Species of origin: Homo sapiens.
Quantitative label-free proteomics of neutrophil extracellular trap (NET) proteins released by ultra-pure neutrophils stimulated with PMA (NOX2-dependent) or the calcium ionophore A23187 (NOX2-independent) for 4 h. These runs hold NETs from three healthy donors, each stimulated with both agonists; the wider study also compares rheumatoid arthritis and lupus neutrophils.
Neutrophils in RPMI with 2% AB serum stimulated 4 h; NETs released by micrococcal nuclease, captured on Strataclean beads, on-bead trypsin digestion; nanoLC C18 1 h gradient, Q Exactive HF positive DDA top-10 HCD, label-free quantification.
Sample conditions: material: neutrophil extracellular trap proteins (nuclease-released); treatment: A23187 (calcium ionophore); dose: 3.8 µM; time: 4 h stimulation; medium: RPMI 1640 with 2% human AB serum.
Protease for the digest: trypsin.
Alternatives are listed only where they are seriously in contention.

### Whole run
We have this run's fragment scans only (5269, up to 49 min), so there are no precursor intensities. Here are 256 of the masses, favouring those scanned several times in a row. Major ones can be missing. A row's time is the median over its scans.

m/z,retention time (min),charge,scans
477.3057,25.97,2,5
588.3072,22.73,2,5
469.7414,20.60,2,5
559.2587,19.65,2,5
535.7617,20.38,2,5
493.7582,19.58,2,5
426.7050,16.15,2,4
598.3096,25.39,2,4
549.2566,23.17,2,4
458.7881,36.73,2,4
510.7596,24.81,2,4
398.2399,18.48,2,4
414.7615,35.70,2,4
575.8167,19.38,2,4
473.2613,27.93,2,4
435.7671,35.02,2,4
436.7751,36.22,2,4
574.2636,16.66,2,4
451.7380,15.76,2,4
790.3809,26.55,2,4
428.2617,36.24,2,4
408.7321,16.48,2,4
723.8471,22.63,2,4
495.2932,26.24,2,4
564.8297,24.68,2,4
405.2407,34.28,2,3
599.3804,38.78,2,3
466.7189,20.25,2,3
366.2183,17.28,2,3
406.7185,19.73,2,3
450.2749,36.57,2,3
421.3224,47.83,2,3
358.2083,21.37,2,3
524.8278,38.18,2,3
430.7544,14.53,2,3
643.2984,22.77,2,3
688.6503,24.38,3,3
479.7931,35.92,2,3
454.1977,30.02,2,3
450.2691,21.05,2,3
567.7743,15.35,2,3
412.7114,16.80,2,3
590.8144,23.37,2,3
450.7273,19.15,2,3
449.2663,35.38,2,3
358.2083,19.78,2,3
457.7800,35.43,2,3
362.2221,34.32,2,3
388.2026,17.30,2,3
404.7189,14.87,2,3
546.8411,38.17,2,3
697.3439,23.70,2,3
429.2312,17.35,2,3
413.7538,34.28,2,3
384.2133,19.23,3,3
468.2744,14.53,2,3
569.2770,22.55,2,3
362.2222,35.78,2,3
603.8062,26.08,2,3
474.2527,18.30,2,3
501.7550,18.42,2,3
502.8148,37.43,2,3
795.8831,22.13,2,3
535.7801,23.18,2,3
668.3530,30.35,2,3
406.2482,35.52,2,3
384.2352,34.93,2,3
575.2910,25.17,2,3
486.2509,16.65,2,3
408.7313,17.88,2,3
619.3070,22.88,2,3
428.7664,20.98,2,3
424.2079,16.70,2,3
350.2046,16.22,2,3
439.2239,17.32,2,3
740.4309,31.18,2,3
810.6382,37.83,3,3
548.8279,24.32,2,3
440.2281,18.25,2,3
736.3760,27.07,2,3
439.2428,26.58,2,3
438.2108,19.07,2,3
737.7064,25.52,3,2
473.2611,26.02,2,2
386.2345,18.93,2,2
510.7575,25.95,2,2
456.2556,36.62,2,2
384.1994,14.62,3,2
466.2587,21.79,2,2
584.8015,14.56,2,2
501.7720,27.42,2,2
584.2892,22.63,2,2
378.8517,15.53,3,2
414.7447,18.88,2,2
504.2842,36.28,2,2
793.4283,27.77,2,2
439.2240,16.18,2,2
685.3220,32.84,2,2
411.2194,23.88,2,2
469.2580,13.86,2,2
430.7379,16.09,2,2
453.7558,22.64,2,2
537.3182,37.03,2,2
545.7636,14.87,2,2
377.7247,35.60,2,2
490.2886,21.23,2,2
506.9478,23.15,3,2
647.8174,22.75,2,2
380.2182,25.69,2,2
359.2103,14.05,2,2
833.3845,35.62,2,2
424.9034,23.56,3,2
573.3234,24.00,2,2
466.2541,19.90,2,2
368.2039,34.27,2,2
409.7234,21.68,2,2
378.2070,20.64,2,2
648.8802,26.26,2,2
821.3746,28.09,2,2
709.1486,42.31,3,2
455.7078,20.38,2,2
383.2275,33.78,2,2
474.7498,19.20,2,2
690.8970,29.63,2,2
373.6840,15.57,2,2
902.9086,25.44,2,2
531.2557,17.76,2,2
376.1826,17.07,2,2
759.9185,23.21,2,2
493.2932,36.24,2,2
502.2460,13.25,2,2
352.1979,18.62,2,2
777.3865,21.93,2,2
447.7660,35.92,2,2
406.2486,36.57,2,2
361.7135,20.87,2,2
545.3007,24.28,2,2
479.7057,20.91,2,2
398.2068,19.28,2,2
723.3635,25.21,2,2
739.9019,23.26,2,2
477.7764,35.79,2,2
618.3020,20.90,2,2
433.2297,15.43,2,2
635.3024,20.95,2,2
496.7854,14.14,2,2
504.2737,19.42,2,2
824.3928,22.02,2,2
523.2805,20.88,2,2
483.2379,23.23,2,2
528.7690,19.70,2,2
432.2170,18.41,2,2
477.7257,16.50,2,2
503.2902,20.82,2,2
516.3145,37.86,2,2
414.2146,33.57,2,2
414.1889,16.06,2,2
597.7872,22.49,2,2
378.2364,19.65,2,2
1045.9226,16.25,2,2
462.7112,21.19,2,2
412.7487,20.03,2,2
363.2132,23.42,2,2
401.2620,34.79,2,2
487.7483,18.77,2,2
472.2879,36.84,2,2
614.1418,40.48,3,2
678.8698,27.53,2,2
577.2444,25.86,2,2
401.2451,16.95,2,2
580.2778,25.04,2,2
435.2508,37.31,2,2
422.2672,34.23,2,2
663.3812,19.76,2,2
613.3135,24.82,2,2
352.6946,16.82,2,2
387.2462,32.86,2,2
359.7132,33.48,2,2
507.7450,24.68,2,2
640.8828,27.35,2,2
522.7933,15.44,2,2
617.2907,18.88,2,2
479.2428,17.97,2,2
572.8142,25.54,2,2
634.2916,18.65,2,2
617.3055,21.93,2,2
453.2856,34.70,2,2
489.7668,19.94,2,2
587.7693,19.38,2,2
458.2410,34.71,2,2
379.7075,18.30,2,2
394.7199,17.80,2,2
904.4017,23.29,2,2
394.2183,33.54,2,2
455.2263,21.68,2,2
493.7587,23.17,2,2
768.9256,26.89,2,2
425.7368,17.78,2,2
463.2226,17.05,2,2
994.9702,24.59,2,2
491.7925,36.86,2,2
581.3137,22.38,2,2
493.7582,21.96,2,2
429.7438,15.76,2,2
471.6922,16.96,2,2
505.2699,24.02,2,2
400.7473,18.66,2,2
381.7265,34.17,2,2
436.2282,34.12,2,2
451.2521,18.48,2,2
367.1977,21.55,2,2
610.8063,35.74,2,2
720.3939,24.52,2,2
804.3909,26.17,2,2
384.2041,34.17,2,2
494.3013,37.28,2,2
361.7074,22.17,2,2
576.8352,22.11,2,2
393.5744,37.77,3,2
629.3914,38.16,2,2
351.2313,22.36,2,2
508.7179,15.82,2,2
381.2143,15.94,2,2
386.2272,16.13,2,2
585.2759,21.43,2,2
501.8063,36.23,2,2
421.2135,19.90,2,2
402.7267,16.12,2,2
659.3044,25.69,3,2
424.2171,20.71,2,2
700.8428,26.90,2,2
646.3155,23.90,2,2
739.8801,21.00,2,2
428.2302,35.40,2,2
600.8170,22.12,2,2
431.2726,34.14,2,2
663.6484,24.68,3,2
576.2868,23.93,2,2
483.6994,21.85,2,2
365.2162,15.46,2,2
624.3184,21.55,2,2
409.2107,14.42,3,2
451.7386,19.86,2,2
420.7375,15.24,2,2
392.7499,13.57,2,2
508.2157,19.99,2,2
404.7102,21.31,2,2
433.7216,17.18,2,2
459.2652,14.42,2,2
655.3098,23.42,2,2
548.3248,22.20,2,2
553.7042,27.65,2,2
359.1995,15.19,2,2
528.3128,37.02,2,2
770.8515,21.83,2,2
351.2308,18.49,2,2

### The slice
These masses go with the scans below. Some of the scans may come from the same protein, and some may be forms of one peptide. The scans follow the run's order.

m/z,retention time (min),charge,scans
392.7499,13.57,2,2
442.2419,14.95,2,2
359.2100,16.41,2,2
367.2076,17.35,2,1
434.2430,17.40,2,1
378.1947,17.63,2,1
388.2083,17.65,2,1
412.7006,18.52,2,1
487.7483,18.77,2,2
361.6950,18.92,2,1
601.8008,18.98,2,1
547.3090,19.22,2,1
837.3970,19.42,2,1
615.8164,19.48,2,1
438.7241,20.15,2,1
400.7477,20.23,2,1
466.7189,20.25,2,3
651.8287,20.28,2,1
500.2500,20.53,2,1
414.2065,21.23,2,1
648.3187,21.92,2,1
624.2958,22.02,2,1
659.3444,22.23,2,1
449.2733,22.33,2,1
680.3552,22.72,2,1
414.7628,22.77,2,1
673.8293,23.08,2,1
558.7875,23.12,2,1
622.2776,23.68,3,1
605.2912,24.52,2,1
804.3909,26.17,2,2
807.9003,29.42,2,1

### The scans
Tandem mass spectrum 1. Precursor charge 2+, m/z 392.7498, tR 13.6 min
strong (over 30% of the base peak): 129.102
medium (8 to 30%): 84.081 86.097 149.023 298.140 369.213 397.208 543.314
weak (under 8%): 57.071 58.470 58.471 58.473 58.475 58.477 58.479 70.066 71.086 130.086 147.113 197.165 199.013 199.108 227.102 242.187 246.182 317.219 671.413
Assignment: IKPEAVK
Estimated confidence: 99%
Peaks accounted for: 147.11 is y1, 246.18 is y2, 317.22 is y3, 543.31 is y5, 671.41 is y6, 242.19 is b2, 129.10 is y1-H2O, 130.09 is y1-NH3, 298.14 is PEA internal, 397.21 is PEAV internal, 70.07 is P immonium, 84.08 is K-NH3 immonium, 86.10 is L/I immonium

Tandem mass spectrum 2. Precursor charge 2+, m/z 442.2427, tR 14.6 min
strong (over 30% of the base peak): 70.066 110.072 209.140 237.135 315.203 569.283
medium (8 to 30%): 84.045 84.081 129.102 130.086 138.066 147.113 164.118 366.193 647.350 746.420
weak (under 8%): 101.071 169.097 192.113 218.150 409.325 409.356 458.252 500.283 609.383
Assignment: HVFGQPAK
Estimated confidence: 99%
Peaks accounted for: 147.11 is y1, 218.15 is y2, 315.20 is y3, 500.28 is y5, 647.35 is y6, 746.42 is y7, 237.14 is b2, 569.28 is b5, 129.10 is y1-H2O, 130.09 is y1-NH3, 366.19 is b3-H2O, 209.14 is a2, 169.10 is PA internal, 70.07 is P immonium, 84.05 is Q-NH3 immonium, 84.08 is K-NH3 immonium, 101.07 is Q immonium, 110.07 is H immonium

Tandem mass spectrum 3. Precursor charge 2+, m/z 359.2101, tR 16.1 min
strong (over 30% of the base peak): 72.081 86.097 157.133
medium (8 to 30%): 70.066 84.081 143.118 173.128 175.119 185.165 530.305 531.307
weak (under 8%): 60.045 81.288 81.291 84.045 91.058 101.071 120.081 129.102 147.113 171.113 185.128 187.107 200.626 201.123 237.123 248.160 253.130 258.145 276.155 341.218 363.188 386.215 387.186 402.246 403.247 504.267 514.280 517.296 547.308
Assignment: AVALDTK
Estimated confidence: 50%
Peaks accounted for: 147.11 is y1, 248.16 is y2, 363.19 is y3, 547.31 is y5, 171.11 is b2, 129.10 is y1-H2O, 143.12 is a2, 157.13 is AL-CO internal, 185.13 is AL internal, 72.08 is V immonium, 84.08 is K-NH3 immonium, 86.10 is L/I immonium

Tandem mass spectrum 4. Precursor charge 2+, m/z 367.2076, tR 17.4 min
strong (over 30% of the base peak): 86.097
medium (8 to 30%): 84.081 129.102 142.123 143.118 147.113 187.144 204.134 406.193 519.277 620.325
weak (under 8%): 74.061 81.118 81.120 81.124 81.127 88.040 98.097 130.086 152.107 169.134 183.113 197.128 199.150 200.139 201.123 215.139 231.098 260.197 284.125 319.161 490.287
Assignment: ITLSGDK
Estimated confidence: 98%
Peaks accounted for: 147.11 is y1, 319.16 is y3, 406.19 is y4, 519.28 is y5, 620.33 is y6, 215.14 is b2, 129.10 is y1-H2O, 130.09 is y1-NH3, 197.13 is b2-H2O, 187.14 is a2, 183.11 is LS-H2O internal, 201.12 is LS internal, 74.06 is T immonium, 84.08 is K-NH3 immonium, 86.10 is L/I immonium, 88.04 is D immonium

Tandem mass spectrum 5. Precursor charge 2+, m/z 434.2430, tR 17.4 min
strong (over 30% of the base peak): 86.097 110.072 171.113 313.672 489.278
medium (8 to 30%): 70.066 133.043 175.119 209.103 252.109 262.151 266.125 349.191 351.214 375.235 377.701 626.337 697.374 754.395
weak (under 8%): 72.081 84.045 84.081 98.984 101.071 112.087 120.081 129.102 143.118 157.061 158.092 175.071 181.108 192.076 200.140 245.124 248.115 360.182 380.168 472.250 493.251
Assignment: LGAHNLSR
Estimated confidence: 99%
Peaks accounted for: 175.12 is y1, 262.15 is y2, 375.24 is y3, 489.28 is y4, 626.34 is y5, 313.67 is y5++, 697.37 is y6, 349.19 is y6++, 754.40 is y7, 377.70 is y7++, 171.11 is b2, 493.25 is b5, 158.09 is y1-NH3, 245.12 is y2-NH3, 472.25 is y4-NH3, 143.12 is a2, 181.11 is AH-CO internal, 209.10 is AH internal, 252.11 is HN internal, 266.13 is GAH internal, 380.17 is GAHN internal, 86.10 is L/I immonium, 110.07 is H immonium, 112.09 is R-NH3 immonium

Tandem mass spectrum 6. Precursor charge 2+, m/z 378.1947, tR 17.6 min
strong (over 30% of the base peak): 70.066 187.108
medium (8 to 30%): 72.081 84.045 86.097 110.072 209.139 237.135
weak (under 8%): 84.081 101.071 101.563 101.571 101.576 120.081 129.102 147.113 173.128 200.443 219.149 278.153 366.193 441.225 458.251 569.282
Relative to scan 2, the neutral mass is about 128.10 Da lighter. Shared peaks include that scan's b2 and b5. Moved by the same mass: that scan's y3 to 187.11 (y2 here).
Assignment: HVFGQPA
Estimated confidence: 85%
Peaks accounted for: 187.11 is y2, 237.14 is b2, 441.23 is b4, 569.28 is b5, 366.19 is b3-H2O, 209.14 is a2, 70.07 is P immonium, 72.08 is V immonium, 84.05 is Q-NH3 immonium, 101.07 is Q immonium, 110.07 is H immonium, 120.08 is F immonium

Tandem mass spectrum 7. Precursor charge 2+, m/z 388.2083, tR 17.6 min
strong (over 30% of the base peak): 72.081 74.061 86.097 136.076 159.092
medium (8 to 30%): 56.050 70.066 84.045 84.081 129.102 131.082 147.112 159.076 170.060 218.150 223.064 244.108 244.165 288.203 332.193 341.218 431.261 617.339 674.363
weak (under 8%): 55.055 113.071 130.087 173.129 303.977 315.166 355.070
Assignment: TGWGNLK
Estimated confidence: 98%
Peaks accounted for: 147.11 is y1, 431.26 is y4, 617.34 is y5, 674.36 is y6, 159.08 is b2, 129.10 is y1-H2O, 130.09 is y1-NH3, 74.06 is a1, 131.08 is a2, 244.11 is GW internal, 84.08 is K-NH3 immonium, 86.10 is L/I immonium, 159.09 is W immonium

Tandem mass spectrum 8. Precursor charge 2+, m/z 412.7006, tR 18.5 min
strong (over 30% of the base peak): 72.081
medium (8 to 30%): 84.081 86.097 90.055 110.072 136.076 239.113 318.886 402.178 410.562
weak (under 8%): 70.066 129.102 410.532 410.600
Assignment: THYYAVA
Estimated confidence: 80%
Peaks accounted for: 90.06 is y1, 239.11 is b2, 402.18 is b3, 72.08 is V immonium, 110.07 is H immonium, 136.08 is Y immonium

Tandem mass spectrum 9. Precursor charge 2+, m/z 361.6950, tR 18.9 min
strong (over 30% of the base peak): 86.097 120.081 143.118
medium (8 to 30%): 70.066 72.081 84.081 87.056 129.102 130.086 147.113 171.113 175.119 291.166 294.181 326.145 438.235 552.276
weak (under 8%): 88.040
Assignment: GLNFGSK
Estimated confidence: 99%
Peaks accounted for: 147.11 is y1, 291.17 is y3, 438.24 is y4, 552.28 is y5, 171.11 is b2, 129.10 is y1-H2O, 130.09 is y1-NH3, 143.12 is a2, 84.08 is K-NH3 immonium, 86.10 is L/I immonium, 87.06 is N immonium, 120.08 is F immonium

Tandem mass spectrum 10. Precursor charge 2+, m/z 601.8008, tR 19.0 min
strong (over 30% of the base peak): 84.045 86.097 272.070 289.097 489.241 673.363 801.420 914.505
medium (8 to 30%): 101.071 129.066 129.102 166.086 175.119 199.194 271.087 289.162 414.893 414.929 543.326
Assignment: QC(+57.02)IQAIAENR
Estimated confidence: 99%
Peaks accounted for: 175.12 is y1, 289.16 is y2, 489.24 is y4, 673.36 is y6, 801.42 is y7, 914.51 is y8, 289.10 is b2, 271.09 is b2-H2O, 272.07 is b2-NH3, 101.07 is a1, 84.05 is E-H2O immonium, 86.10 is L/I immonium

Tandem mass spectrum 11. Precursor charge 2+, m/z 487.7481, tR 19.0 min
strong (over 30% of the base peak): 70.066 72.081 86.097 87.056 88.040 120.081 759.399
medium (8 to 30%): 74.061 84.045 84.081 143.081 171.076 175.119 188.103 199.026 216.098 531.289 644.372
Assignment: NTDLNLER
Estimated confidence: 99%
Peaks accounted for: 175.12 is y1, 531.29 is y4, 644.37 is y5, 759.40 is y6, 216.10 is b2, 87.06 is a1, 188.10 is a2, 74.06 is T immonium, 84.05 is E-H2O immonium, 86.10 is L/I immonium, 88.04 is D immonium

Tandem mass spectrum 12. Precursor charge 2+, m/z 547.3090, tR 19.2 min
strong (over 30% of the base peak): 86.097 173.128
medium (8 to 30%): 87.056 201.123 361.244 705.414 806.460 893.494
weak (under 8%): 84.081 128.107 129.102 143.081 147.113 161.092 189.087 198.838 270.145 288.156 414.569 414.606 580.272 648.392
Assignment: SLSTGSTVTIK
Estimated confidence: 99%
Peaks accounted for: 147.11 is y1, 361.24 is y3, 648.39 is y6, 705.41 is y7, 806.46 is y8, 893.49 is y9, 201.12 is b2, 288.16 is b3, 129.10 is y1-H2O, 270.15 is b3-H2O, 173.13 is a2, 161.09 is ST-CO internal, 189.09 is ST internal, 84.08 is K-NH3 immonium, 86.10 is L/I immonium

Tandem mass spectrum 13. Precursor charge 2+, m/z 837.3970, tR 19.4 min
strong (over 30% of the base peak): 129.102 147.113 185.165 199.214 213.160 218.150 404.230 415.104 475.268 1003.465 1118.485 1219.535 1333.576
Assignment: VLQNTDGNNNEAWAK
Estimated confidence: 50%
Other candidates: VIQNTDGNNNEAWAK, probability 50%
Leucine and isoleucine cannot be told apart here.
Peaks accounted for (top candidate): 147.11 is y1, 218.15 is y2, 404.23 is y3, 475.27 is y4, 1003.47 is y9, 1118.49 is y10, 1219.54 is y11, 1333.58 is y12, 213.16 is b2, 129.10 is y1-H2O, 185.17 is a2

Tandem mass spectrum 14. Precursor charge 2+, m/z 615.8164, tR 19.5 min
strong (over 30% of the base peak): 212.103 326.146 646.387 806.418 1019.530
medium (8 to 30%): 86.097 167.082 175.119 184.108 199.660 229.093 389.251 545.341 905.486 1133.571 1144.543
Assignment: PNNVC(+57.02)TGVLTR
Estimated confidence: 99%
Peaks accounted for: 175.12 is y1, 389.25 is y3, 545.34 is y5, 646.39 is y6, 806.42 is y7, 905.49 is y8, 1019.53 is y9, 1133.57 is y10, 212.10 is b2, 326.15 is b3, 184.11 is a2, 229.09 is NN internal, 86.10 is L/I immonium

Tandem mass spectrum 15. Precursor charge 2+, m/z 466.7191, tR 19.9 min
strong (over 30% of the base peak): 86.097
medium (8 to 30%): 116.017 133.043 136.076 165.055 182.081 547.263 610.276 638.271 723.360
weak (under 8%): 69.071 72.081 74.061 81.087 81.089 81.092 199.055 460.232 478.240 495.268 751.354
Assignment: RYGTC(+57.02)IY
Estimated confidence: 95%
Peaks accounted for: 182.08 is y1, 478.24 is b4, 638.27 is b5, 751.35 is b6, 460.23 is b4-H2O, 610.28 is a5, 723.36 is a6, 74.06 is T immonium, 86.10 is L/I immonium, 133.04 is C(cam) immonium, 136.08 is Y immonium

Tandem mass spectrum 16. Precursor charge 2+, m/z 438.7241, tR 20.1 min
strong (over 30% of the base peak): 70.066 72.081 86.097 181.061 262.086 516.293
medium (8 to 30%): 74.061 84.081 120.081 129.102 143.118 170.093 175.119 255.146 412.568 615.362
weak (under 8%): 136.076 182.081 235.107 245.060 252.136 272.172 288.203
Assignment: NM(+15.99)VPFPR
Estimated confidence: 99%
Peaks accounted for: 175.12 is y1, 272.17 is y2, 516.29 is y4, 615.36 is y5, 262.09 is b2, 255.15 is y2-NH3, 245.06 is b2-NH3, 70.07 is P immonium, 72.08 is V immonium, 120.08 is F immonium

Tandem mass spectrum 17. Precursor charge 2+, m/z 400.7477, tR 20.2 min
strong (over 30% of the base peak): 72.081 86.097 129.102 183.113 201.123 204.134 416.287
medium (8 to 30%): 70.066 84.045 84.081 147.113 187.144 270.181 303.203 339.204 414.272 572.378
Assignment: EVGVLVGK
Estimated confidence: 99%
Peaks accounted for: 147.11 is y1, 204.13 is y2, 303.20 is y3, 416.29 is y4, 572.38 is y6, 129.10 is y1-H2O, 201.12 is a2, 270.18 is GVL internal, 72.08 is V immonium, 84.05 is E-H2O immonium, 84.08 is K-NH3 immonium, 86.10 is L/I immonium

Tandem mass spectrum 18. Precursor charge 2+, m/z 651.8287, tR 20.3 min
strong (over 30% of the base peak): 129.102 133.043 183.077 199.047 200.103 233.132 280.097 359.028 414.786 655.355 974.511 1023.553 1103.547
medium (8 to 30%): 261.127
Assignment: AQEGLRPGTLC(+57.02)T
Estimated confidence: 90%
Peaks accounted for: 280.10 is y2, 974.51 is y9, 1103.55 is y10, 200.10 is b2, 655.36 is b6, 1023.55 is b10, 183.08 is b2-NH3, 133.04 is C(cam) immonium

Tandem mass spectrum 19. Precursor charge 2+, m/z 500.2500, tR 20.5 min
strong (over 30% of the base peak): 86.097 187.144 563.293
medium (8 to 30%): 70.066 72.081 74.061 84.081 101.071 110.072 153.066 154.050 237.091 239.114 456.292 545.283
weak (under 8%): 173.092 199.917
Assignment: HTGPGILSM(+15.99)A
Estimated confidence: 65%
Peaks accounted for: 237.09 is y2, 239.11 is b2, 563.29 is b6, 173.09 is y2-CH4SO, 545.28 is b6-H2O, 70.07 is P immonium, 74.06 is T immonium, 86.10 is L/I immonium, 110.07 is H immonium

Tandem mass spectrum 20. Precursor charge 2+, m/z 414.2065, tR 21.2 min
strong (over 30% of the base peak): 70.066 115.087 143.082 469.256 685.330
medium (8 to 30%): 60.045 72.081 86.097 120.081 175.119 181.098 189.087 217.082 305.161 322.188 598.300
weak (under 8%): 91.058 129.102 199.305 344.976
Assignment: AASEFFR
Estimated confidence: 99%
Peaks accounted for: 175.12 is y1, 322.19 is y2, 469.26 is y3, 598.30 is y4, 685.33 is y5, 143.08 is b2, 305.16 is y2-NH3, 115.09 is a2, 189.09 is SE-CO internal, 217.08 is SE internal, 60.05 is S immonium, 120.08 is F immonium

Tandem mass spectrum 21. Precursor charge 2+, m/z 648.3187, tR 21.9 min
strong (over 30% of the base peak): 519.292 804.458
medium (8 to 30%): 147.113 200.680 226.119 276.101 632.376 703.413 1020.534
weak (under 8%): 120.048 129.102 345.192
Assignment: AGM(+15.99)SETALPGAFK
Estimated confidence: 99%
Peaks accounted for: 147.11 is y1, 519.29 is y5, 632.38 is y6, 703.41 is y7, 804.46 is y8, 1020.53 is y10, 276.10 is b3, 129.10 is y1-H2O, 226.12 is PGA internal

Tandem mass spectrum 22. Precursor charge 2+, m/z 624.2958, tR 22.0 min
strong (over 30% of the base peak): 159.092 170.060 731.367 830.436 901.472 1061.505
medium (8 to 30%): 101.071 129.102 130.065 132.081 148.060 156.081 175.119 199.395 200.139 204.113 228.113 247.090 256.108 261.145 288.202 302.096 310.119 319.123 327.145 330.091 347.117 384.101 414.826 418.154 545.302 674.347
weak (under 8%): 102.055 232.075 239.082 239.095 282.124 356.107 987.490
Assignment: WC(+57.02)AVGEQELR
Estimated confidence: 99%
Peaks accounted for: 175.12 is y1, 288.20 is y2, 545.30 is y4, 674.35 is y5, 731.37 is y6, 830.44 is y7, 901.47 is y8, 1061.51 is y9, 347.12 is b2, 418.15 is b3, 319.12 is a2, 232.08 is C(+57.02)A internal, 101.07 is Q immonium, 102.06 is E immonium, 159.09 is W immonium

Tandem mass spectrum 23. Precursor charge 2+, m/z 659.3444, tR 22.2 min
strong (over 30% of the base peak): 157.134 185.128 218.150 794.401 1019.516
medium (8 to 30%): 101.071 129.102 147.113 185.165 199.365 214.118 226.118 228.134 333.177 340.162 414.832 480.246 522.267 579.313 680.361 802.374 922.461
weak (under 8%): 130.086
Assignment: ALNPQNTVFDAK
Estimated confidence: 99%
Peaks accounted for: 147.11 is y1, 218.15 is y2, 333.18 is y3, 480.25 is y4, 579.31 is y5, 680.36 is y6, 794.40 is y7, 922.46 is y8, 1019.52 is y9, 185.13 is b2, 129.10 is y1-H2O, 130.09 is y1-NH3, 157.13 is a2, 226.12 is PQ internal, 228.13 is LN internal, 340.16 is NPQ internal, 101.07 is Q immonium

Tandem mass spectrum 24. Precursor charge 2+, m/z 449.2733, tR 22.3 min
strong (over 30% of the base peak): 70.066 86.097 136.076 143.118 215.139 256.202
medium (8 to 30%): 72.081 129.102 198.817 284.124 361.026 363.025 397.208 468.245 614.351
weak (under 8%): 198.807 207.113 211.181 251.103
Assignment: unknown

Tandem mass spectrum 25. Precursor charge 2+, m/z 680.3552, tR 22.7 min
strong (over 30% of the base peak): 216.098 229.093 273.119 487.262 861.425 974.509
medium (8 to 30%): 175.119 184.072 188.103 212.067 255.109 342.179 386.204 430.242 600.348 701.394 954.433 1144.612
Assignment: NTGIIC(+57.02)TIGPASR
Estimated confidence: 99%
Peaks accounted for: 175.12 is y1, 430.24 is y4, 487.26 is y5, 600.35 is y6, 701.39 is y7, 861.43 is y8, 974.51 is y9, 1144.61 is y11, 216.10 is b2, 273.12 is b3, 386.20 is b4, 255.11 is b3-H2O, 188.10 is a2

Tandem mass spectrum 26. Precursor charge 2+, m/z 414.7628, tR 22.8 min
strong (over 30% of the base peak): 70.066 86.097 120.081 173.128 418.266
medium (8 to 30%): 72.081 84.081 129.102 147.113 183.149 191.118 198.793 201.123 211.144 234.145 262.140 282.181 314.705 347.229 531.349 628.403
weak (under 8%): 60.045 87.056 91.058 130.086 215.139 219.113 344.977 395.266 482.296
Assignment: SLPIALSK
Estimated confidence: 99%
Peaks accounted for: 147.11 is y1, 234.15 is y2, 347.23 is y3, 418.27 is y4, 531.35 is y5, 628.40 is y6, 314.71 is y6++, 201.12 is b2, 482.30 is b5, 129.10 is y1-H2O, 130.09 is y1-NH3, 60.05 is a1, 173.13 is a2, 183.15 is LP-CO internal, 211.14 is LP internal, 282.18 is PIA internal, 395.27 is LPIA internal, 70.07 is P immonium, 84.08 is K-NH3 immonium, 86.10 is L/I immonium

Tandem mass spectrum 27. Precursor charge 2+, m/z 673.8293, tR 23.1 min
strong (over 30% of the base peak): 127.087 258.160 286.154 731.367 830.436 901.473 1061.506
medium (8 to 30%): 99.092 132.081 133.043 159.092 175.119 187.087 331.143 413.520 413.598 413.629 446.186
Against scan 22, this peptide measures about 99.07 Da heavier. The peaks in common include scan 22's y1, y6, y7, y8 and y9. Moved by the same mass: scan 22's b2 to 446.19 (b3 here).
Assignment: VWC(+57.02)AVGEQELR
Estimated confidence: 99%
Peaks accounted for: 175.12 is y1, 731.37 is y6, 830.44 is y7, 901.47 is y8, 1061.51 is y9, 286.15 is b2, 446.19 is b3, 258.16 is a2, 331.14 is C(+57.02)AV internal, 133.04 is C(cam) immonium, 159.09 is W immonium

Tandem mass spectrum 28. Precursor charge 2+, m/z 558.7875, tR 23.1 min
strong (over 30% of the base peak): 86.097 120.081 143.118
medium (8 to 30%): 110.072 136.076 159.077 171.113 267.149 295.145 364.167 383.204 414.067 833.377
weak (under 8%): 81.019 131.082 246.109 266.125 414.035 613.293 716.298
Assignment: GILGYTEHQV
Estimated confidence: 85%
Peaks accounted for: 383.20 is y3, 613.29 is y5, 833.38 is y7, 171.11 is b2, 143.12 is a2, 266.13 is HQ internal, 86.10 is L/I immonium, 110.07 is H immonium, 136.08 is Y immonium

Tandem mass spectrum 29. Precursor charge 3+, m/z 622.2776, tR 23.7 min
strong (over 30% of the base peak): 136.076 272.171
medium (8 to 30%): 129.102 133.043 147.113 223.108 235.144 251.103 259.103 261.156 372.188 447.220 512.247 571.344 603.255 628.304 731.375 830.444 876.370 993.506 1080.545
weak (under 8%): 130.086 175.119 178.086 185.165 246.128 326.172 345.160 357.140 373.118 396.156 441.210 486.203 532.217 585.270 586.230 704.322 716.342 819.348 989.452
Assignment: (+57.02)-SNLC(+57.02)ALC(+57.02)IGDEQGENK
Estimated confidence: 70%
Peaks accounted for: 147.11 is y1, 261.16 is y2, 447.22 is y4, 704.32 is y6, 819.35 is y7, 259.10 is b2, 372.19 is b3, 532.22 is b4, 603.26 is b5, 716.34 is b6, 876.37 is b7, 989.45 is b8, 129.10 is y1-H2O, 130.09 is y1-NH3, 586.23 is b5-NH3, 345.16 is LC(+57.02)A internal, 133.04 is C(cam) immonium

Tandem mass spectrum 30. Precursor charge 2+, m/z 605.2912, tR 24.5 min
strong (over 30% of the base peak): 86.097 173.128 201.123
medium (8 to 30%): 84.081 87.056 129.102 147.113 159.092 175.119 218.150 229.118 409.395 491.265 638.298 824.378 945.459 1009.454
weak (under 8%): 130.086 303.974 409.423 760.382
Assignment: SLANWM(+15.99)C(+57.02)LAK
Estimated confidence: 99%
Peaks accounted for: 147.11 is y1, 218.15 is y2, 491.27 is y4, 638.30 is y5, 824.38 is y6, 1009.45 is y8, 201.12 is b2, 129.10 is y1-H2O, 130.09 is y1-NH3, 760.38 is y6-CH4SO, 945.46 is y8-CH4SO, 173.13 is a2, 84.08 is K-NH3 immonium, 86.10 is L/I immonium, 87.06 is N immonium, 159.09 is W immonium

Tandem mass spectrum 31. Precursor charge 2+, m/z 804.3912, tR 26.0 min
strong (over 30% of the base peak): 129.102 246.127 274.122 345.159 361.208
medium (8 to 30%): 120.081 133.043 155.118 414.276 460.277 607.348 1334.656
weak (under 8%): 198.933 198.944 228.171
Assignment: C(+57.02)LAENAGDVAFVKDV
Estimated confidence: 90%
Peaks accounted for: 361.21 is y3, 460.28 is y4, 607.35 is y5, 1334.66 is y13, 274.12 is b2, 345.16 is b3, 133.04 is a1, 246.13 is a2, 228.17 is VK internal, 120.08 is F immonium

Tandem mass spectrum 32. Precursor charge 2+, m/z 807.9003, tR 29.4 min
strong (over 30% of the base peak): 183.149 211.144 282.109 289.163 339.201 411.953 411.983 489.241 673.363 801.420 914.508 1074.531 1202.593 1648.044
Against scan 10, this peptide measures about 412.20 Da heavier. Recurring here: that scan's y2, y4, y6, y7 and y8.
Assignment: DSPIQC(+57.02)IQAIAENR
Estimated confidence: 99%
Peaks accounted for: 289.16 is y2, 489.24 is y4, 673.36 is y6, 801.42 is y7, 914.51 is y8, 1074.53 is y9, 1202.59 is y10, 282.11 is b3-H2O, 183.15 is PI-CO internal, 211.14 is PI internal, 339.20 is PIQ internal

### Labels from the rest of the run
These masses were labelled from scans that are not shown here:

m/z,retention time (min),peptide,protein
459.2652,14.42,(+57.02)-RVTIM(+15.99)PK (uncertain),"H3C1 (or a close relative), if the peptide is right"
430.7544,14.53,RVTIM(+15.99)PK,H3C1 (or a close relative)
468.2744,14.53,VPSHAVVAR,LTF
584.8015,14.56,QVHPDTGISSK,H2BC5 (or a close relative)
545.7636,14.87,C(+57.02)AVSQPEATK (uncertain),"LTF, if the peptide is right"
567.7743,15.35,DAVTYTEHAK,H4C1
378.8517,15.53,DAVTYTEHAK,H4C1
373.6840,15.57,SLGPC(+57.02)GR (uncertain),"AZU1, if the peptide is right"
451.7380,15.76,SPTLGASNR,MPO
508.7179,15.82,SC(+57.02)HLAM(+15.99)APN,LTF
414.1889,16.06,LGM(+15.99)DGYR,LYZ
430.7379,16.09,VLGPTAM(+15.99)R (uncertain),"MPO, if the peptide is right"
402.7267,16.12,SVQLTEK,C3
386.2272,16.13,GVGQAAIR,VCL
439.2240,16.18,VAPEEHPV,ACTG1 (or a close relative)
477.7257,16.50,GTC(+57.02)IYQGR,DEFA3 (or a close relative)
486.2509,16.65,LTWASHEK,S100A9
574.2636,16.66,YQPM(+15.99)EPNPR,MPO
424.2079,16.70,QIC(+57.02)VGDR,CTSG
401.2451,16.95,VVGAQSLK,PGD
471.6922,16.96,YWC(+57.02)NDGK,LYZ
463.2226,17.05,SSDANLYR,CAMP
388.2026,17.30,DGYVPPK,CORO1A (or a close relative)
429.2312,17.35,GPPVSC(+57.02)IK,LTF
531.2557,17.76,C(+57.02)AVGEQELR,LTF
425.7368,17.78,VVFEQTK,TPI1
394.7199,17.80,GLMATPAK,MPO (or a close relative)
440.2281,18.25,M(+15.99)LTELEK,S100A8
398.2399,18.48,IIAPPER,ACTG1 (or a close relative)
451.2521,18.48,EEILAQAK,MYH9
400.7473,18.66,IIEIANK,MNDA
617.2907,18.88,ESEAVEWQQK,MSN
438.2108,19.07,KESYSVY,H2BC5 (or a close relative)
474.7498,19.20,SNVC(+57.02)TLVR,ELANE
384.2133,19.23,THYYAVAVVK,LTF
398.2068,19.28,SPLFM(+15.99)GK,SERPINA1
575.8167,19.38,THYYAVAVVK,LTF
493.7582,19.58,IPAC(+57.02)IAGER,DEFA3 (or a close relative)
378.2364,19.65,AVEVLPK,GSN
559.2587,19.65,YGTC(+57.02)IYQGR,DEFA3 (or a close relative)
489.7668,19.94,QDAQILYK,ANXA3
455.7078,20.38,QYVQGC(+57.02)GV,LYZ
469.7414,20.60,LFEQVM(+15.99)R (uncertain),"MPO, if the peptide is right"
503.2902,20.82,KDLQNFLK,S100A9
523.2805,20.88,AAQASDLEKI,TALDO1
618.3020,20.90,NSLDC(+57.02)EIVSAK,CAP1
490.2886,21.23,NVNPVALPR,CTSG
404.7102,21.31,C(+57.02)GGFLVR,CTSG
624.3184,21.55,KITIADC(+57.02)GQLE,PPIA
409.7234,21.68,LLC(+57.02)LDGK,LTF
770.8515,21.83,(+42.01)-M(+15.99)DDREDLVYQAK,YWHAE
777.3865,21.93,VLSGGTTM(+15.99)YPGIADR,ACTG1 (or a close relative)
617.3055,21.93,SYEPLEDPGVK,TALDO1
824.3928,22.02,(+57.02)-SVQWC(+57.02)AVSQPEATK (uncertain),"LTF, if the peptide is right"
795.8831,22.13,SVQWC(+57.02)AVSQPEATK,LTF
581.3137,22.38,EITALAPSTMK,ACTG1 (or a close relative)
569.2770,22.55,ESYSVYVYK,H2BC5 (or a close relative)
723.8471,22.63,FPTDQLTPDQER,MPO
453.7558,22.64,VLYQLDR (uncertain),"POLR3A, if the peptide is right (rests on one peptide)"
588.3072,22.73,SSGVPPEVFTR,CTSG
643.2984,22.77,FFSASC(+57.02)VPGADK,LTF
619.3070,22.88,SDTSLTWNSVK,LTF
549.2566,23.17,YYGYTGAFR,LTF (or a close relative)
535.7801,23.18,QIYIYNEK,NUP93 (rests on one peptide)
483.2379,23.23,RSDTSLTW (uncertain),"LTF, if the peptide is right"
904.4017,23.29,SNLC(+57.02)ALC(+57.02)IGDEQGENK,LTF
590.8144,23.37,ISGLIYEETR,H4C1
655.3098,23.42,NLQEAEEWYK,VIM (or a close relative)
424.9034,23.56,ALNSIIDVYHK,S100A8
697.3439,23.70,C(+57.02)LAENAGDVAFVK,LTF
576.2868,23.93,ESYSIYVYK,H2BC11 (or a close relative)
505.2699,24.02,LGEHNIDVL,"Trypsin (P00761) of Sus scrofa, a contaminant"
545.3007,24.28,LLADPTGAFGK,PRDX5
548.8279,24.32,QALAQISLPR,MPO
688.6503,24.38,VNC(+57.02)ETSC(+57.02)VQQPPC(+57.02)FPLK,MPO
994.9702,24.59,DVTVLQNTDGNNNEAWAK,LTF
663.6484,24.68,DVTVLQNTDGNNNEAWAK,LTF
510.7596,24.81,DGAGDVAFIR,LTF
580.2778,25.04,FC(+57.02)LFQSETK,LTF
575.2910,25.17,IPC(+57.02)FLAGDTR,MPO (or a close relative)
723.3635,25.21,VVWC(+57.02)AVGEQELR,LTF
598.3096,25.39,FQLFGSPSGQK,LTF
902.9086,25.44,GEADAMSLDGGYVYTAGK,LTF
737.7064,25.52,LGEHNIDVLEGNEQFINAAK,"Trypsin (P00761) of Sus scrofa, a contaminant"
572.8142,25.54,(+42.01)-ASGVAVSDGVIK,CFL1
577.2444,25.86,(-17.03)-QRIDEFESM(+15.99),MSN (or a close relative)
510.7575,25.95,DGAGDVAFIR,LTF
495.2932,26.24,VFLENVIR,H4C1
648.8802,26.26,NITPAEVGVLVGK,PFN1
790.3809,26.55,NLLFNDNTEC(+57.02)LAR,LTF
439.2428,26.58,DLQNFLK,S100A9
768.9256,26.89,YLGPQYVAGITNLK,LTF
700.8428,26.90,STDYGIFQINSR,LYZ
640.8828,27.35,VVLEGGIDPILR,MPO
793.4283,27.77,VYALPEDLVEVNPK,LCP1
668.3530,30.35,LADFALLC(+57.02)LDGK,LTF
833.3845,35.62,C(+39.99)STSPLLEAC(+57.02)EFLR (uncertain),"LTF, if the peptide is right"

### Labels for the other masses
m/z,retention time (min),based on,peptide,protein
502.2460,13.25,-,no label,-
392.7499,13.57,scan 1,IKPEAVK,CLC
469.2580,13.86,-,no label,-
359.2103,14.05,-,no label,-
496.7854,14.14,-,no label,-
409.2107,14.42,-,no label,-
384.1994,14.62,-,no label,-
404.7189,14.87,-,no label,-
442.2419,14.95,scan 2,HVFGQPAK,CORO1A
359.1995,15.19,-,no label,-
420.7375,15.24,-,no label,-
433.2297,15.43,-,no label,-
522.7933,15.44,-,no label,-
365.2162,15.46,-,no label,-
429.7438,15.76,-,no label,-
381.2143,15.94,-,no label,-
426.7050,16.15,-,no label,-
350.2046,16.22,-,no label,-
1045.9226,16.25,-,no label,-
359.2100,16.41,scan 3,AVALDTK (only a guess),"PKM, if the peptide is right"
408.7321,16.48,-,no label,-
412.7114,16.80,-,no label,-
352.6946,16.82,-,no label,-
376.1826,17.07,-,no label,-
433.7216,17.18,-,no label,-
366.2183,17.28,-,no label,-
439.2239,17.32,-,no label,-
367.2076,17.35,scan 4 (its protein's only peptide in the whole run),ITLSGDK,KCTD1 (rests on one peptide)
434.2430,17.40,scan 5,LGAHNLSR,ELANE
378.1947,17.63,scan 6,HVFGQPA,CORO1A
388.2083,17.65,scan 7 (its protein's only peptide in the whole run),TGWGNLK,F2 (rests on one peptide)
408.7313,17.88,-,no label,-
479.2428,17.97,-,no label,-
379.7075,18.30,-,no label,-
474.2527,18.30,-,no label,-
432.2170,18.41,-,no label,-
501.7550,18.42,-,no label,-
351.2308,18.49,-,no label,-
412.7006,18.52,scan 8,THYYAVA (uncertain),"LTF, if the peptide is right"
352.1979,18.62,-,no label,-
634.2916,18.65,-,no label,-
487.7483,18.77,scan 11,NTDLNLER,MYH9
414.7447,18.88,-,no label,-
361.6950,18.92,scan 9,GLNFGSK,VASP (or a close relative)
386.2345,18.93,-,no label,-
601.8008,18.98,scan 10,QC(+57.02)IQAIAENR,LTF
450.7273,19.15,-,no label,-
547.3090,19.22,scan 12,SLSTGSTVTIK,CLC
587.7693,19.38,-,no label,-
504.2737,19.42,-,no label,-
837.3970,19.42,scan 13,VLQNTDGNNNEAWAK (I or L uncertain),LTF
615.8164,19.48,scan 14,PNNVC(+57.02)TGVLTR,AZU1
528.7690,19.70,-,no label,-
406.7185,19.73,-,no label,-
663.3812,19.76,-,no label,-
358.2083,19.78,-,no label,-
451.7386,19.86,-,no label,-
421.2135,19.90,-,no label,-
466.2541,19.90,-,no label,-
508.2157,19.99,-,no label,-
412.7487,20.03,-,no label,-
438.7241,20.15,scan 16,NM(+15.99)VPFPR,TUBB (or a close relative)
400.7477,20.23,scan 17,EVGVLVGK,PFN1
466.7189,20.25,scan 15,RYGTC(+57.02)IY,DEFA3 (or a close relative)
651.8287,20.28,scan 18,AQEGLRPGTLC(+57.02)T,CTSG
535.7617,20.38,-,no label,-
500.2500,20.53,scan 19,HTGPGILSM(+15.99)A (uncertain),"PPIA (or a close relative), if the peptide is right"
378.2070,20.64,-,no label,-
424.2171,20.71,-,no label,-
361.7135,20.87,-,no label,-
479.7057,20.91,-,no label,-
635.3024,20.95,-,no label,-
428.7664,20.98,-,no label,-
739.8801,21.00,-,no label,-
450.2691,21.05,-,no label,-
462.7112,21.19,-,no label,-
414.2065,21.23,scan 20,AASEFFR,ENO1
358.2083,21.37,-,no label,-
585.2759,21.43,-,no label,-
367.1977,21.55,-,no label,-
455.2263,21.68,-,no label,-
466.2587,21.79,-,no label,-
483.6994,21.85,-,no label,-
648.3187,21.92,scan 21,AGM(+15.99)SETALPGAFK,MYH9
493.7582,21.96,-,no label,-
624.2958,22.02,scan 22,WC(+57.02)AVGEQELR,LTF
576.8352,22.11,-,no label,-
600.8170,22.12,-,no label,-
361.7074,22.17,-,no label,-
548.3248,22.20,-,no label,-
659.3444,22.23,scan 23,ALNPQNTVFDAK,HSPA1A
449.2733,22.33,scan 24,no label,-
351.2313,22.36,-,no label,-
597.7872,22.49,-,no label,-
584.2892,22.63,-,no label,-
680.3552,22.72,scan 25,NTGIIC(+57.02)TIGPASR,PKM
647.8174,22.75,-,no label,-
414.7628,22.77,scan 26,SLPIALSK,LTA4H
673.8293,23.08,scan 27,VWC(+57.02)AVGEQELR,LTF
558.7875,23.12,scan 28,GILGYTEHQV,GAPDH
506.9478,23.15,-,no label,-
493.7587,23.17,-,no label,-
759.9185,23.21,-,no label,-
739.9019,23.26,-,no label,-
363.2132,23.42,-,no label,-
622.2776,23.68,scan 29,(+57.02)-SNLC(+57.02)ALC(+57.02)IGDEQGENK (uncertain),"LTF, if the peptide is right"
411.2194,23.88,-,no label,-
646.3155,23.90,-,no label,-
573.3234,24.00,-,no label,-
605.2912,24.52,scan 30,SLANWM(+15.99)C(+57.02)LAK,LYZ
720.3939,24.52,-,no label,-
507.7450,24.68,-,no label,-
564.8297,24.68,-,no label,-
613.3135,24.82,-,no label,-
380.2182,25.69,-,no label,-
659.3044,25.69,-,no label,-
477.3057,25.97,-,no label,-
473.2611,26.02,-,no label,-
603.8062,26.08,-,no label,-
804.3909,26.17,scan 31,C(+57.02)LAENAGDVAFVKDV,LTF
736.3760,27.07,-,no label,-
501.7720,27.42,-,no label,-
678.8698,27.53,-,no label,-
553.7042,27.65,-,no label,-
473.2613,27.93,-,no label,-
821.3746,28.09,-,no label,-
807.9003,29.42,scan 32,DSPIQC(+57.02)IQAIAENR,LTF
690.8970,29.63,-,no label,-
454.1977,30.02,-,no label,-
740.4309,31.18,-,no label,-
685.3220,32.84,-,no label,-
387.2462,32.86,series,"likely a PEG-type polymer or detergent, in a series 44.026 Da apart in neutral mass",-
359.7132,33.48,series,"likely a PEG-type polymer or detergent, in a series 44.026 Da apart in neutral mass",-
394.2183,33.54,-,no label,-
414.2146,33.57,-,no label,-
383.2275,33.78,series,"likely a PEG-type polymer or detergent, in a series 44.026 Da apart in neutral mass",-
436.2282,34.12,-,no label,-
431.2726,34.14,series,"likely a PEG-type polymer or detergent, in a series 44.026 Da apart in neutral mass",-
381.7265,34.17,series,"likely a PEG-type polymer or detergent, in a series 44.026 Da apart in neutral mass",-
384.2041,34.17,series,"likely a PEG-type polymer or detergent, in a series 44.026 Da apart in neutral mass",-
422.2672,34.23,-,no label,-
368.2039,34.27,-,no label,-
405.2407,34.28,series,"likely a PEG-type polymer or detergent, in a series 44.026 Da apart in neutral mass",-
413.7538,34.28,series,"likely a PEG-type polymer or detergent, in a series 44.026 Da apart in neutral mass",-
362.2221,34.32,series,"likely a PEG-type polymer or detergent, in a series 44.026 Da apart in neutral mass",-
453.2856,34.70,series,"likely a PEG-type polymer or detergent, in a series 44.026 Da apart in neutral mass",-
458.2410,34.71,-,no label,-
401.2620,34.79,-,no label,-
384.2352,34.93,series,"likely a PEG-type polymer or detergent, in a series 44.026 Da apart in neutral mass",-
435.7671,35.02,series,"likely a PEG-type polymer or detergent, in a series 44.026 Da apart in neutral mass",-
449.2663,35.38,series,"likely a PEG-type polymer or detergent, in a series 44.026 Da apart in neutral mass",-
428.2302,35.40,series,"likely a PEG-type polymer or detergent, in a series 44.026 Da apart in neutral mass",-
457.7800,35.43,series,"likely a PEG-type polymer or detergent, in a series 44.026 Da apart in neutral mass",-
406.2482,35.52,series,"likely a PEG-type polymer or detergent, in a series 44.026 Da apart in neutral mass",-
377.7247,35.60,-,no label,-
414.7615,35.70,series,"likely a PEG-type polymer or detergent, in a series 44.026 Da apart in neutral mass",-
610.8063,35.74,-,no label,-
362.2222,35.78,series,"likely a PEG-type polymer or detergent, in a series 44.026 Da apart in neutral mass",-
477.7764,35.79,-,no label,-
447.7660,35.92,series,"likely a PEG-type polymer or detergent, in a series 44.026 Da apart in neutral mass",-
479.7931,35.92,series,"likely a PEG-type polymer or detergent, in a series 44.026 Da apart in neutral mass",-
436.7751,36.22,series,"likely a PEG-type polymer or detergent, in a series 44.026 Da apart in neutral mass",-
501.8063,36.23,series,"likely a PEG-type polymer or detergent, in a series 44.026 Da apart in neutral mass",-
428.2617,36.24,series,"likely a PEG-type polymer or detergent, in a series 44.026 Da apart in neutral mass",-
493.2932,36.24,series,"likely a PEG-type polymer or detergent, in a series 44.026 Da apart in neutral mass",-
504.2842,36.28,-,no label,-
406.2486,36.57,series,"likely a PEG-type polymer or detergent, in a series 44.026 Da apart in neutral mass",-
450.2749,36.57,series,"likely a PEG-type polymer or detergent, in a series 44.026 Da apart in neutral mass",-
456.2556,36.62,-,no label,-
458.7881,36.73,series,"likely a PEG-type polymer or detergent, in a series 44.026 Da apart in neutral mass",-
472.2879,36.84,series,"likely a PEG-type polymer or detergent, in a series 44.026 Da apart in neutral mass",-
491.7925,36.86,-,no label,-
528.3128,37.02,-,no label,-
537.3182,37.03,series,"likely a PEG-type polymer or detergent, in a series 44.026 Da apart in neutral mass",-
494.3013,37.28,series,"likely a PEG-type polymer or detergent, in a series 44.026 Da apart in neutral mass",-
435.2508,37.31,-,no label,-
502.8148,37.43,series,"likely a PEG-type polymer or detergent, in a series 44.026 Da apart in neutral mass",-
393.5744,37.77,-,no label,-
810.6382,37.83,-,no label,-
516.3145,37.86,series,"likely a PEG-type polymer or detergent, in a series 44.026 Da apart in neutral mass",-
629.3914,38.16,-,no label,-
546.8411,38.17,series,"likely a PEG-type polymer or detergent, in a series 44.026 Da apart in neutral mass",-
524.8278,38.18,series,"likely a PEG-type polymer or detergent, in a series 44.026 Da apart in neutral mass",-
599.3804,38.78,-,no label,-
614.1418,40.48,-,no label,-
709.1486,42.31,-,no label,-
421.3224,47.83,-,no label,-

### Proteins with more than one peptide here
- Scans 1 and 12: 2 peptides of Galectin-10 (CLC, Q05315). These scans cover residues 13-23 and 116-122 of its 142 residues.
- Scans 2 and 6: 2 peptides of Coronin-1A (CORO1A, P31146). These scans cover residues 13-20 of its 461 residues.
- Scans 10, 13, 22, 27, 31 and 32: 6 peptides of Lactotransferrin (LTF, P02788). These scans cover residues 59-72, 365-375, 553-567 and 569-583 of its 710 residues. Scans 8 and 29 may belong here too.
- Scans 11 and 21: 2 peptides of Myosin-9 (MYH9, P35579). These scans cover residues 625-637 and 1763-1770 of its 1960 residues.